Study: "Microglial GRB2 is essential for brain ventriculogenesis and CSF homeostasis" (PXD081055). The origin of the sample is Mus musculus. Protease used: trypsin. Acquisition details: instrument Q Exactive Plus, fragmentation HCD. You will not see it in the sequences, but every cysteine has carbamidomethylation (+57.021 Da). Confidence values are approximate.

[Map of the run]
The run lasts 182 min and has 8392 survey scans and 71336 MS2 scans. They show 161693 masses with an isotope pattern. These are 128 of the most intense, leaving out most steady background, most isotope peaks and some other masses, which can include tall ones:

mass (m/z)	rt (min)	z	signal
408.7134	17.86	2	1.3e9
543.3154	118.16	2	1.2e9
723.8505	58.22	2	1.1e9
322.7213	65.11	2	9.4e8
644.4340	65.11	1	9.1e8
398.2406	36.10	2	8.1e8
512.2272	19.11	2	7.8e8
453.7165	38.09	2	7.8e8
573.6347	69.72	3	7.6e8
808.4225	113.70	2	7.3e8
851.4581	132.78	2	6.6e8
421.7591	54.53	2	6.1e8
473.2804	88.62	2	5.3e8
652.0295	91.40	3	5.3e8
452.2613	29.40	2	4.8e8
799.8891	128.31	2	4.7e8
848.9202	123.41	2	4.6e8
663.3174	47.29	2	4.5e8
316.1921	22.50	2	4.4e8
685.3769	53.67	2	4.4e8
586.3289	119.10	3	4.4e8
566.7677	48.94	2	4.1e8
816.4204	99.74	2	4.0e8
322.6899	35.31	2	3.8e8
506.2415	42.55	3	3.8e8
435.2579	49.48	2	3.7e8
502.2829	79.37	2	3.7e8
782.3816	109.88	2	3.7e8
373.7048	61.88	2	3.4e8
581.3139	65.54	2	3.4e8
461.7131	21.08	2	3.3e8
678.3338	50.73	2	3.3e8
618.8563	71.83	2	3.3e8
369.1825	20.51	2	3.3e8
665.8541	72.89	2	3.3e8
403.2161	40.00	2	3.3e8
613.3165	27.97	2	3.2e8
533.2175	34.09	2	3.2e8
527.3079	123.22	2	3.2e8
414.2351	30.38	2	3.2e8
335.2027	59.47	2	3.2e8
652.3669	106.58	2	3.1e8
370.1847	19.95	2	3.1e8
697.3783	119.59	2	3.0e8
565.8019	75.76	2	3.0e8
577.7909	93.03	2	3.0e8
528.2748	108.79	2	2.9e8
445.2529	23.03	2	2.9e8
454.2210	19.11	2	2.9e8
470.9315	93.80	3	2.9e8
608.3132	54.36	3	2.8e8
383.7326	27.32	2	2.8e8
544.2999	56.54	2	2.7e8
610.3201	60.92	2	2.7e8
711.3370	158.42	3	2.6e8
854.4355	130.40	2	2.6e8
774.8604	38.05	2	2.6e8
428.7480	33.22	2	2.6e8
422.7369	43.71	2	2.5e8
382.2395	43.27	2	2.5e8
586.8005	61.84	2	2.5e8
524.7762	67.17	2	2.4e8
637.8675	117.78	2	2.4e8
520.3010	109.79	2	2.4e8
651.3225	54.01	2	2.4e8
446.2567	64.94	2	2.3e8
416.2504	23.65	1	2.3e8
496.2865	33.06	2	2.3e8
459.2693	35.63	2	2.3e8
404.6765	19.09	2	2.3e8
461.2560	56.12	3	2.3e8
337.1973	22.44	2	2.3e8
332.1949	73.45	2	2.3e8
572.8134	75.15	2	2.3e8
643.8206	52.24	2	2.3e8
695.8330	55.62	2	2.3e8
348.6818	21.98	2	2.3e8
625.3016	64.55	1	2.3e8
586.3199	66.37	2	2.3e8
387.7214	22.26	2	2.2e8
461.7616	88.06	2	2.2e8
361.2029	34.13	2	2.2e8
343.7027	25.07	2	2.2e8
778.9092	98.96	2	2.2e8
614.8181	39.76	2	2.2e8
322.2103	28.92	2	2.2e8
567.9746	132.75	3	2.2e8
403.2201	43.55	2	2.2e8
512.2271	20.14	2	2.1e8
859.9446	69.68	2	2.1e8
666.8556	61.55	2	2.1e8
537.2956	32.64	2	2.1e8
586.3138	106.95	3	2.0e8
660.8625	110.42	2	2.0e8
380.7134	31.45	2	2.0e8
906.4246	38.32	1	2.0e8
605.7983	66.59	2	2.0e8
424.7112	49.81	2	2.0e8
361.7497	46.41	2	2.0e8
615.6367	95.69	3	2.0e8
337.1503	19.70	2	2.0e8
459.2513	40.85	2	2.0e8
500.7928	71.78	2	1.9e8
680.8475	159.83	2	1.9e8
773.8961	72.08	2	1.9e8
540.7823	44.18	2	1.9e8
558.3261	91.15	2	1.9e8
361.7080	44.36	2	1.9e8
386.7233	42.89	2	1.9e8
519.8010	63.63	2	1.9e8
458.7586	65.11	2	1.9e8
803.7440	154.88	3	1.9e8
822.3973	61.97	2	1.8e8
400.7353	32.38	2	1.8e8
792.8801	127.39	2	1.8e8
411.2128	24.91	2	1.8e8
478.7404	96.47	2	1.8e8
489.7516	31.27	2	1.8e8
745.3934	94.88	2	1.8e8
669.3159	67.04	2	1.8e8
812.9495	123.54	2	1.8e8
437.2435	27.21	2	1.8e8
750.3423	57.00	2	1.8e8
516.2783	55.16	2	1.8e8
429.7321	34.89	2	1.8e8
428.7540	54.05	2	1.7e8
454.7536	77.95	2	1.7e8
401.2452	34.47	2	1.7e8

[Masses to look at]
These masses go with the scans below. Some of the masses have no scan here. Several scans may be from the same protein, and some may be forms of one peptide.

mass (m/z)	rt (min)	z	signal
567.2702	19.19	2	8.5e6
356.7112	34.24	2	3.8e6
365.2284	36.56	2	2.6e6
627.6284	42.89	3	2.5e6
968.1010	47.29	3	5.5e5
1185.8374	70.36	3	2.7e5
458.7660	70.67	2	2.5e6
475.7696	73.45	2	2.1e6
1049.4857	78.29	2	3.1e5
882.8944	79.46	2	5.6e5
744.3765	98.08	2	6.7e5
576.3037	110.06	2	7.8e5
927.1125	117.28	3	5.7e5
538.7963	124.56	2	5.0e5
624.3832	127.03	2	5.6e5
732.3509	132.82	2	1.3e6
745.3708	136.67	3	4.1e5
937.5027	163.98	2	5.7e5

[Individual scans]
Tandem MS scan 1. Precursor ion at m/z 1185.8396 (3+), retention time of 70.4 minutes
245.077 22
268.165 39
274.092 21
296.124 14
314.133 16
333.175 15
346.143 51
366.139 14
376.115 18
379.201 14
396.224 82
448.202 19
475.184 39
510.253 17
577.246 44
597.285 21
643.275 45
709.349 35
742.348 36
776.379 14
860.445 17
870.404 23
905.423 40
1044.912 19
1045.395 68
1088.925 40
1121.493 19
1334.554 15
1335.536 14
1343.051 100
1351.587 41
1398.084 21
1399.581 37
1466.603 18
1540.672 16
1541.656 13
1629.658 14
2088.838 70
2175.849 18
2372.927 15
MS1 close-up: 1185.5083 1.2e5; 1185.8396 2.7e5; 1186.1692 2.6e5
Candidates, best first:
1. VMDEPAVQPSEPVSPSCDYDTETDEAKEDDAK via the M+1 peak	0.99
Source protein: Diacylglycerol kinase eta (Dgkh, D3YXJ0)
What each peak is: 245.077 (int. DE); 268.165 (int. PAV); 296.124 (int. PSE-18); 314.133 (int. PSE); 333.175 (y3); 346.143 (b3); 376.115 (int. MDE); 396.224 (int. PAVQ); 448.202 (y4); 475.184 (b4); 510.253 (int. PSEPV); 577.246 (y5); 597.285 (int. PSEPVS); 643.275 (b6); 742.348 (b7); 776.379 (y7); 870.404 (b8); 905.423 (y8); 1044.912 (y18^2); 1121.493 (y10); 1334.554 (y12-17); 1343.051 (y24^2); 1351.587 (y12); 1398.084 (y25-18^2); 1466.603 (y13); 1540.672 (y28^2); 1629.658 (y14); 2088.838 (y18); 2175.849 (y19)

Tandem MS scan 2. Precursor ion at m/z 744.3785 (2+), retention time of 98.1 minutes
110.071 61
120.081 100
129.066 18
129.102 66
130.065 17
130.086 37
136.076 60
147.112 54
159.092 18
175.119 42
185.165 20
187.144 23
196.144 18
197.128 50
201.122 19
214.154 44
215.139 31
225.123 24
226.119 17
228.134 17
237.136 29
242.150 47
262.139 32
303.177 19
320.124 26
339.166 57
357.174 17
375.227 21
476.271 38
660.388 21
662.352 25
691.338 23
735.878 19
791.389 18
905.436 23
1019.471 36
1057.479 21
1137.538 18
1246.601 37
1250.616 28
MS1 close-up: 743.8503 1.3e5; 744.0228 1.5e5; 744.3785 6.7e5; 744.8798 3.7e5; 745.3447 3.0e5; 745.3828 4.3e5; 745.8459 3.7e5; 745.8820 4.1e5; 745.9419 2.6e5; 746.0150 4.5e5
Candidates, best first:
1. QLNLNNEWTLDK	0.99
Source protein: Volume-regulated anion channel subunit LRRC8A (Lrrc8a, Q80WG5)
What each peak is: 129.102 (y1-18); 130.086 (y1-17); 147.112 (y1); 159.092 (imm(W)); 187.144 (int. TL-28); 197.128 (int. TL-18); 214.154 (a2); 215.139 (int. TL); 225.123 (b2-17); 228.134 (int. LN); 242.150 (b2); 262.139 (y2); 339.166 (b3-17); 375.227 (y3); 476.271 (y4); 662.352 (y5); 791.389 (y6); 905.436 (y7); 1019.471 (y8); 1246.601 (y10)

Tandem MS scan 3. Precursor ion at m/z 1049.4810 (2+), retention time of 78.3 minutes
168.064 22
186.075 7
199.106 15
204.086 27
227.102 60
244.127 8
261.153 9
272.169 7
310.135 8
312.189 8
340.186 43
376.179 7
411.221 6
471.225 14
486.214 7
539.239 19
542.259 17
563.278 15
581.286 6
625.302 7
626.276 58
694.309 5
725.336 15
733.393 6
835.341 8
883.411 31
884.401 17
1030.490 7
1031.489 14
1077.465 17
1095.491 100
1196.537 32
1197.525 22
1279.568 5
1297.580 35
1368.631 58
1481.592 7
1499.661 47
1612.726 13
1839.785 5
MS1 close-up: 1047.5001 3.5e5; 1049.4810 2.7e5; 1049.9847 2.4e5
Candidates, best first:
1. ASTPEIMATTPDGTVSYDNK	0.99
Source protein: Protein furry homolog (Fry, E9Q8I9)
What each peak is: 199.106 (int. TP); 227.102 (int. PE); 244.127 (y2-17); 261.153 (y2); 340.186 (int. PEI); 376.179 (y3); 471.225 (int. PEIM); 486.214 (b5); 539.239 (y4); 542.259 (int. PEIMA); 581.286 (b6-18); 626.276 (y5); 725.336 (y6); 883.411 (y8); 884.401 (b9-18); 1077.465 (y10-18); 1095.491 (y10); 1196.537 (y11); 1197.525 (b12-18); 1279.568 (y12-18); 1297.580 (y12); 1368.631 (y13); 1499.661 (y14); 1612.726 (y15)

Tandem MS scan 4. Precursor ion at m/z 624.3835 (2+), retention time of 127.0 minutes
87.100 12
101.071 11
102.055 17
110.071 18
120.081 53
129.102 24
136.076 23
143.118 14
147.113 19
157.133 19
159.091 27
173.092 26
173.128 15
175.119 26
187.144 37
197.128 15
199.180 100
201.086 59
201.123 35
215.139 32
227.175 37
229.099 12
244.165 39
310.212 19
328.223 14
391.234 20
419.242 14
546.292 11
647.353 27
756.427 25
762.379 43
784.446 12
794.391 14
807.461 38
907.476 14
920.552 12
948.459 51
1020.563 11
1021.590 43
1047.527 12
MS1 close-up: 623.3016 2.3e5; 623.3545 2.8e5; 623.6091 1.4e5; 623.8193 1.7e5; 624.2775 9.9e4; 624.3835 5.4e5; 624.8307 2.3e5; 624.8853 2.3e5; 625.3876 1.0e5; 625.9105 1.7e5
Candidates, best first:
1. LITITTTLFPK	0.99
Source protein: Protein furry homolog (Fry, E9Q8I9)
What each peak is: 120.081 (imm(F)); 129.102 (y1-18); 147.113 (y1); 199.180 (a2); 227.175 (b2); 244.165 (y2); 310.212 (b3-18); 328.223 (b3); 391.234 (y3); 807.461 (y7); 920.552 (y8); 1021.590 (y9)
Probably mixed in: AEVWDLDMLR, 2+, precursor 624.31. Ions: 175.119 (y1); 201.086 (b2); 419.242 (y3); 647.353 (y5); 762.379 (y6); 948.459 (y7); 1047.527 (y8)

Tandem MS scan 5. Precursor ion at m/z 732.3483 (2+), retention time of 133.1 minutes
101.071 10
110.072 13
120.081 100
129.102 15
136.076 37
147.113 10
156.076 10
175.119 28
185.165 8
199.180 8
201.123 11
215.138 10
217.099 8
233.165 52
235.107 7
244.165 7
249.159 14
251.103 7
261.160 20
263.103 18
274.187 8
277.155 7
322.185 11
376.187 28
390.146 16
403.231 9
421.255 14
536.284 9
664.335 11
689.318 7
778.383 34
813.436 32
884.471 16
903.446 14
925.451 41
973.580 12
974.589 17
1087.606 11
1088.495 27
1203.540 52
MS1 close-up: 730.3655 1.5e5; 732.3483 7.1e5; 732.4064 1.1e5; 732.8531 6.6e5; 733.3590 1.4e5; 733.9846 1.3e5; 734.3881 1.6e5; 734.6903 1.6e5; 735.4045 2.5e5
Candidates, best first:
1. LFDYFNQDVFR	0.99
Source protein: Inositol polyphosphate-5-phosphatase A (Inpp5a, Q7TNC9)
What each peak is: 101.071 (imm(Q)); 120.081 (imm(F)); 136.076 (imm(Y)); 175.119 (y1); 233.165 (a2); 235.107 (int. FD-28); 261.160 (b2); 263.103 (int. FD); 322.185 (y2); 376.187 (b3); 421.255 (y3); 536.284 (y4); 664.335 (y5); 778.383 (y6); 925.451 (y7); 1203.540 (y9)

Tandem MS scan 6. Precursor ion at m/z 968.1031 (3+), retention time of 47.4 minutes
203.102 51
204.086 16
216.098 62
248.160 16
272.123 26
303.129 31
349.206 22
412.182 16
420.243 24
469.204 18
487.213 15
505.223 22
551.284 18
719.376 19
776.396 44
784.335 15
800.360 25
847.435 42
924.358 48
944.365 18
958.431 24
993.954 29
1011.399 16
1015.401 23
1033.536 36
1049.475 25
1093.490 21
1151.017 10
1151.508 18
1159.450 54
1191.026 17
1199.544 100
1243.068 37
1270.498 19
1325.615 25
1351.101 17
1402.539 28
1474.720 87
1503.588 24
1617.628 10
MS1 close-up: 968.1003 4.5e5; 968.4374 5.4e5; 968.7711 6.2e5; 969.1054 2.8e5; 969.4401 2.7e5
Candidates, best first:
1. TTSQSPDAQASCGHPQTDSVAGPAMATTK	0.99
Source protein: Diacylglycerol kinase eta (Dgkh, D3YXJ0)
What each peak is: 203.102 (b2); 216.098 (int. SQ); 248.160 (y2); 272.123 (b3-18); 303.129 (int. SQS); 349.206 (y3); 412.182 (int. PDAQ); 420.243 (y4); 487.213 (b5-18); 505.223 (b5); 551.284 (y5); 719.376 (y7); 776.396 (y8); 847.435 (y9); 958.431 (y19^2); 993.954 (y20^2); 1033.536 (y11); 1049.475 (y21-17^2); 1093.490 (y22^2); 1151.017 (y23^2); 1191.026 (y24-17^2); 1199.544 (y24^2); 1243.068 (y25^2); 1474.720 (y15)
Probably mixed in: TAFNTDQGSACSYEEEK, 2+, precursor 968.90. Ions: 784.335 (y6); 944.365 (y7); 1015.401 (y8); 1159.450 (y10); 1402.539 (y12); 1503.588 (y13); 1617.628 (y14)

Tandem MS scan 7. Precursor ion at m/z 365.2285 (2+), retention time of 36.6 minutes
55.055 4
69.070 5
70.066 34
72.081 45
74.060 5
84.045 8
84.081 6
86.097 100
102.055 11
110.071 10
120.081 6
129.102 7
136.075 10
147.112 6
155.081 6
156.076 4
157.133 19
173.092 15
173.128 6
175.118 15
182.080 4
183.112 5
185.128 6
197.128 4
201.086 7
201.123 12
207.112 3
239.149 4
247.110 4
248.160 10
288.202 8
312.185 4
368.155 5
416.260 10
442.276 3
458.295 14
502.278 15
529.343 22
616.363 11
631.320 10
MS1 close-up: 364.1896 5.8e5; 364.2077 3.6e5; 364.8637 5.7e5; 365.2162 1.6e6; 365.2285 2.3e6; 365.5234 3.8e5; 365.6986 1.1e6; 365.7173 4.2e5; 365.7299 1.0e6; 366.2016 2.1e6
Candidates, best first:
1. ISAPLTK	0.99
Source protein: Flotillin-2 (Flot2, Q60634)
What each peak is: 70.066 (imm(P)); 74.060 (imm(T)); 84.081 (imm(K-17)); 86.097 (imm(L/I)); 129.102 (y1-18); 147.112 (y1); 173.128 (a2); 183.112 (b2-18); 201.123 (b2); 248.160 (y2); 458.295 (y4); 616.363 (y6)

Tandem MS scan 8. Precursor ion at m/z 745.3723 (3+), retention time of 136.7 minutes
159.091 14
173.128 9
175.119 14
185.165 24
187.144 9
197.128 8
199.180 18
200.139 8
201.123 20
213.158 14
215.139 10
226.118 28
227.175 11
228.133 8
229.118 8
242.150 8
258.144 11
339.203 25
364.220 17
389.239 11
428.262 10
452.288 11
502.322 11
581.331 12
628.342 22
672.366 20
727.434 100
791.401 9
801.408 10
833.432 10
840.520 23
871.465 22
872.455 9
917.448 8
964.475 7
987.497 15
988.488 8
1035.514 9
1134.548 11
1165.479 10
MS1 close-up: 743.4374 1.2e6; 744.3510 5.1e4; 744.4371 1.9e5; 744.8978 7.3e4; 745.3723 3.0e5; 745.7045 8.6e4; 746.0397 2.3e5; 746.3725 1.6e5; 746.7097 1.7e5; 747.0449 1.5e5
Candidates, best first:
1. VLGWGGSYDDDTQLPQILEK	0.90
Source protein: Diacylglycerol kinase eta (Dgkh, D3YXJ0)
What each peak is: 159.091 (imm(W)); 185.165 (a2); 213.158 (b2); 258.144 (y2-18); 339.203 (int. QLP); 364.220 (y6^2); 389.239 (y3); 452.288 (int. LPQI); 502.322 (y4); 581.331 (int. PQILE); 727.434 (y6); 840.520 (y7); 1165.479 (b11)

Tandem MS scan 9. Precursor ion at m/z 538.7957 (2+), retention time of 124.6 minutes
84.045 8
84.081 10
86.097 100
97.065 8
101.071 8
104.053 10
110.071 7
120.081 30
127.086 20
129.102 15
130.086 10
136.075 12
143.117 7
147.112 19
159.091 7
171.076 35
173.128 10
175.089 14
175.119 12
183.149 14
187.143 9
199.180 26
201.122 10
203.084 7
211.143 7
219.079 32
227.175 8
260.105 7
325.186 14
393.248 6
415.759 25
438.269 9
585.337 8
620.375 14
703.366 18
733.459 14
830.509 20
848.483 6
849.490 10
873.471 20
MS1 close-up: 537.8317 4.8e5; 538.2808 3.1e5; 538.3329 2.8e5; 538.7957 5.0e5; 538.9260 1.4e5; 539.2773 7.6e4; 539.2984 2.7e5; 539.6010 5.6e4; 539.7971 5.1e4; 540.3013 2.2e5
Candidates, best first:
1. DMPLNIFVK	0.99
Source protein: Protein furry homolog (Fry, E9Q8I9)
What each peak is: 84.081 (imm(K-17)); 86.097 (imm(L/I)); 104.053 (imm(M)); 120.081 (imm(F)); 129.102 (y1-18); 130.086 (y1-17); 147.112 (y1); 183.149 (int. PL-28); 211.143 (int. PL); 219.079 (a2); 325.186 (int. PLN); 393.248 (y3); 415.759 (y7^2); 438.269 (int. PLNI); 585.337 (int. PLNIF); 620.375 (y5); 733.459 (y6); 830.509 (y7)

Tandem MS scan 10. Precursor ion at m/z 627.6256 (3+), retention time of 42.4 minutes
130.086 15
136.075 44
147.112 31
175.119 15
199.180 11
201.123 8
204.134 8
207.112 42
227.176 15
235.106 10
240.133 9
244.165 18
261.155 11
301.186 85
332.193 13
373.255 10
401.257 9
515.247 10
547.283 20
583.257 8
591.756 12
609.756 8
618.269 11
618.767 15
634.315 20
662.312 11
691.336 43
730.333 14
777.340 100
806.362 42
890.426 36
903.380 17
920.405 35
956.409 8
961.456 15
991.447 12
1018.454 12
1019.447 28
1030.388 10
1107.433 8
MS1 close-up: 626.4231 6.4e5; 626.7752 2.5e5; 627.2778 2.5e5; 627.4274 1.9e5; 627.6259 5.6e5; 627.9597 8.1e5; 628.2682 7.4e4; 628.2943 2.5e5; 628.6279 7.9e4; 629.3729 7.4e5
Candidates, best first:
1. KQEEFDIANN[+0.9840]GSSQANK	0.99
Source protein: Tripeptidyl-peptidase 2 (Tpp2, Q64514)
What each peak is: 130.086 (y1-17); 147.112 (y1); 240.133 (b2-17); 261.155 (y2); 332.193 (y3); 515.247 (b4); 547.283 (y5); 634.315 (y6); 662.312 (b5); 691.336 (y7); 777.340 (b6); 806.362 (y8); 890.426 (b7); 903.380 (y9-17); 920.405 (y9); 961.456 (b8); 991.447 (y10)

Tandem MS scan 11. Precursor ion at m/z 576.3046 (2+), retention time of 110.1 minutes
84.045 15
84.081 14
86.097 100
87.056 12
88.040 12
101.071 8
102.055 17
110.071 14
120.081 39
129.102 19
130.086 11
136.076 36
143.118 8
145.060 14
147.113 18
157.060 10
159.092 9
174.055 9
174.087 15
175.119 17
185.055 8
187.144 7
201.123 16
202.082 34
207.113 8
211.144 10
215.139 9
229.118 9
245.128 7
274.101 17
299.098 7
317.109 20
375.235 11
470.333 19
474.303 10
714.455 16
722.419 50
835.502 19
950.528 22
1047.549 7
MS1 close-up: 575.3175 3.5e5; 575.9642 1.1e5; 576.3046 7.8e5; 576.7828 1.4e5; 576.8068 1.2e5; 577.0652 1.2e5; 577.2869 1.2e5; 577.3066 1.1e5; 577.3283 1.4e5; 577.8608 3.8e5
Candidates, best first:
1. NSDLFTVLSR	0.99
Source protein: Protein furry homolog (Fry, E9Q8I9)
What each peak is: 86.097 (imm(L/I)); 87.056 (a1); 88.040 (imm(D)); 120.081 (imm(F)); 174.087 (a2); 175.119 (y1); 185.055 (b2-17); 201.123 (int. TV); 202.082 (b2); 229.118 (int. DL); 245.128 (y2-17); 299.098 (b3-18); 317.109 (b3); 375.235 (y3); 474.303 (y4); 722.419 (y6); 835.502 (y7); 950.528 (y8)

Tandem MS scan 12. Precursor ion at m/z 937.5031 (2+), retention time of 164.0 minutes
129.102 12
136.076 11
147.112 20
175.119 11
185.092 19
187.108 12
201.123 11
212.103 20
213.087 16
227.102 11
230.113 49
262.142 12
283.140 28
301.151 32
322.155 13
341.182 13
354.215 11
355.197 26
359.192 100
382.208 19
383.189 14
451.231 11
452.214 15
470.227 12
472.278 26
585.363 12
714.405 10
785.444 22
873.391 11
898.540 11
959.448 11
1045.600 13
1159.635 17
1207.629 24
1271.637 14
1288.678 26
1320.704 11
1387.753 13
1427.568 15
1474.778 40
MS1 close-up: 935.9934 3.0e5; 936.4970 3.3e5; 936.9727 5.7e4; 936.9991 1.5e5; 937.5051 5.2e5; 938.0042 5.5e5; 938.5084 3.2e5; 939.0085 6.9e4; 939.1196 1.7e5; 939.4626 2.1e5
Candidates, best first:
1. QTAVSVENFIAELLPDK	0.99
Source protein: Protein PRRC1 (Prrc1, Q3UPH1)
What each peak is: 129.102 (y1-18); 147.112 (y1); 187.108 (int. VS); 212.103 (b2-18); 213.087 (b2-17); 230.113 (b2); 262.142 (y2); 283.140 (b3-18); 301.151 (b3); 341.182 (y3-18); 359.192 (y3); 382.208 (b4-18); 383.189 (b4-17); 470.227 (b5-17); 472.278 (y4); 585.363 (y5); 714.405 (y6); 785.444 (y7); 898.540 (y8); 959.448 (b9-17); 1045.600 (y9); 1159.635 (y10); 1271.637 (b12-18); 1288.678 (y11); 1387.753 (y12); 1474.778 (y13)

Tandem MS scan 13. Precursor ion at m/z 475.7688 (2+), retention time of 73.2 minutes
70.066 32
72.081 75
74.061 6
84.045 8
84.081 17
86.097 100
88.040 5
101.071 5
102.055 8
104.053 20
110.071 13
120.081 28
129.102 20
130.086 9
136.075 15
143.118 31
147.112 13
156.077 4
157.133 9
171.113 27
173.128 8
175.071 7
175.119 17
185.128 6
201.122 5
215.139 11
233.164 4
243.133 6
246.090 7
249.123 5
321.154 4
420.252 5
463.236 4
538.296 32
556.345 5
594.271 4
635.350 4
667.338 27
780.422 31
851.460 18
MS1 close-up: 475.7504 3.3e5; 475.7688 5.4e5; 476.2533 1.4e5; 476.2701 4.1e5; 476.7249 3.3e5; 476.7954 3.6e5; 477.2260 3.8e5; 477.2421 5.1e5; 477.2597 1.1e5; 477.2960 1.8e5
Candidates, best first:
1. VALESLYR	0.99
Source protein: Protein furry homolog (Fry, E9Q8I9)
What each peak is: 72.081 (imm(V)); 84.045 (imm(E-18)); 86.097 (imm(L/I)); 102.055 (imm(E)); 136.075 (imm(Y)); 143.118 (a2); 157.133 (int. AL-28); 171.113 (b2); 173.128 (int. SL-28); 175.119 (y1); 185.128 (int. AL); 201.122 (int. SL); 215.139 (int. LE-28); 243.133 (int. LE); 321.154 (y2-17); 538.296 (y4); 667.338 (y5); 780.422 (y6); 851.460 (y7)

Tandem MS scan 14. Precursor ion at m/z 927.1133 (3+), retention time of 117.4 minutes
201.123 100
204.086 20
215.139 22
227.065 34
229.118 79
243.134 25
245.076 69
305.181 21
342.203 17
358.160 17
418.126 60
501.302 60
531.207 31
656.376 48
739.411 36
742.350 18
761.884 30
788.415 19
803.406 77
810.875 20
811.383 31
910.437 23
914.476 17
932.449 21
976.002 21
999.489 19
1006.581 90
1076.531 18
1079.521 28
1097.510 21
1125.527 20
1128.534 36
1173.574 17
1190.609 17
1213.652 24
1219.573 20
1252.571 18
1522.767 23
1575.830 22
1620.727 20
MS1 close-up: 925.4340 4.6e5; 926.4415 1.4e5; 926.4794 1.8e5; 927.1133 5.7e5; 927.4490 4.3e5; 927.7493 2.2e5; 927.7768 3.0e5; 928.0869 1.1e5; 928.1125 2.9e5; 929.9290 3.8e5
Candidates, best first:
1. DIIEDEDGVAM[+15.9949]PHQWLEGNLPVSAK	0.90
Source protein: Diacylglycerol kinase eta (Dgkh, D3YXJ0)
What each peak is: 201.123 (a2); 229.118 (b2); 305.181 (y3); 342.203 (b3); 358.160 (int. IED); 501.302 (y5); 788.415 (y14^2); 1213.652 (y11); 1219.573 (y22^2); 1575.830 (y14)

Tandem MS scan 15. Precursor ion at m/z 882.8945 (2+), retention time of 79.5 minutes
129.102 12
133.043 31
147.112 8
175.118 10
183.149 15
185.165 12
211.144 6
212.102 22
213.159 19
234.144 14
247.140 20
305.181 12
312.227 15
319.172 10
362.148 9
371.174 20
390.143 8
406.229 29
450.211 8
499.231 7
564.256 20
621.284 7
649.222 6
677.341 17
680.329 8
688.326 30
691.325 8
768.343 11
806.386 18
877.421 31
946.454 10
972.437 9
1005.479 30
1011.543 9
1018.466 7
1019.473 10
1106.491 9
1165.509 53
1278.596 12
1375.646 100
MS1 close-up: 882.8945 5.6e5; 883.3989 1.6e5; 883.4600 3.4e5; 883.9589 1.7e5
Candidates, best first:
1. ASACPLCQAELNMGSR	0.99
Source protein: Protein bassoon (Bsn, O88737)
What each peak is: 133.043 (imm(C(cam))); 175.118 (y1); 183.149 (int. PL-28); 211.144 (int. PL); 212.102 (b3-18); 319.172 (y3); 362.148 (a4); 371.174 (int. CPL); 390.143 (b4); 450.211 (y4); 499.231 (int. PLCQ); 564.256 (y5); 677.341 (y6); 688.326 (y12^2); 768.343 (y13^2); 806.386 (y7); 877.421 (y8); 1005.479 (y9); 1165.509 (y10); 1278.596 (y11); 1375.646 (y12)

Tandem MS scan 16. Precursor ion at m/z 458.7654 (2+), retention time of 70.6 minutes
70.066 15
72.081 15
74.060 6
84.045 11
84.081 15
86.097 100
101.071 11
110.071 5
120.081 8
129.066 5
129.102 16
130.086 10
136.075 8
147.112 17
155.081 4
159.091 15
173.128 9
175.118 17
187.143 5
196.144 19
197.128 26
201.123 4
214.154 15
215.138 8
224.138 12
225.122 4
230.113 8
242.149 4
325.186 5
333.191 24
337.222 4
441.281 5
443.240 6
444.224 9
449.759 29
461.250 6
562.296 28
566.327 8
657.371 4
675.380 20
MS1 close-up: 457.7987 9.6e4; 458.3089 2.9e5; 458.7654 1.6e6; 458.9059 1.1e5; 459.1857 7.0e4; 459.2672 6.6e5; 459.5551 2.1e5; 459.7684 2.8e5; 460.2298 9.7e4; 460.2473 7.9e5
Candidates, best first:
1. QLLTQWK	0.99
Source protein: Protein furry homolog (Fry, E9Q8I9) (or a close relative)
What each peak is: 74.060 (imm(T)); 84.045 (imm(Q-17)); 84.081 (imm(K-17)); 86.097 (imm(L/I)); 101.071 (a1); 129.102 (y1-18); 130.086 (y1-17); 147.112 (y1); 159.091 (imm(W)); 187.143 (int. LT-28); 197.128 (int. LT-18); 214.154 (a2); 215.138 (int. LT); 224.138 (b2-18); 225.122 (b2-17); 230.113 (int. TQ); 242.149 (b2); 333.191 (y2); 337.222 (b3-18); 443.240 (y3-18); 444.224 (y3-17); 449.759 (prec-18^2); 461.250 (y3); 562.296 (y4); 566.327 (b5-18); 657.371 (y5-18); 675.380 (y5)

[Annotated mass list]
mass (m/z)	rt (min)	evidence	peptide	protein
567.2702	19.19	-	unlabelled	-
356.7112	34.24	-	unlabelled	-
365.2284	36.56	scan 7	ISAPLTK	Flot2
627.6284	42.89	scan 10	KQEEFDIANN[+0.9840]GSSQANK	Tpp2
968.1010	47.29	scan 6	TTSQSPDAQASCGHPQTDSVAGPAMATTK	Dgkh
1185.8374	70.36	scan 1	VMDEPAVQPSEPVSPSCDYDTETDEAKEDDAK via the M+1 peak	Dgkh
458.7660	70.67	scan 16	QLLTQWK	Fry (or a close relative)
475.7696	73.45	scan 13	VALESLYR	Fry
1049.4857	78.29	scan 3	ASTPEIMATTPDGTVSYDNK	Fry
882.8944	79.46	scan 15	ASACPLCQAELNMGSR	Bsn
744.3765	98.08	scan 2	QLNLNNEWTLDK	Lrrc8a
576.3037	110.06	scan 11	NSDLFTVLSR	Fry
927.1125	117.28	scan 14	DIIEDEDGVAM[+15.9949]PHQWLEGNLPVSAK	Dgkh
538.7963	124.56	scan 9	DMPLNIFVK	Fry
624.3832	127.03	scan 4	LITITTTLFPK	Fry
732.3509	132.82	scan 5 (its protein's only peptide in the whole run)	LFDYFNQDVFR	Inpp5a (rests on one peptide)
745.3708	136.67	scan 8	VLGWGGSYDDDTQLPQILEK	Dgkh
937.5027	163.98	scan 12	QTAVSVENFIAELLPDK	Prrc1

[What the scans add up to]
- Scans 1, 6, 8 and 14: 4 peptides of Diacylglycerol kinase eta (Dgkh, D3YXJ0). These scans cover residues 233-257, 423-442, 635-666 and 673-701 of its 1211 residues.
- Scans 3, 4, 9, 11, 13 and 16: 6 peptides of Protein furry homolog (Fry, E9Q8I9). These scans cover residues 402-409, 430-440, 449-457, 691-697, 938-957 and 1928-1937 of its 3020 residues. 1 of the peptides could also come from a close relative.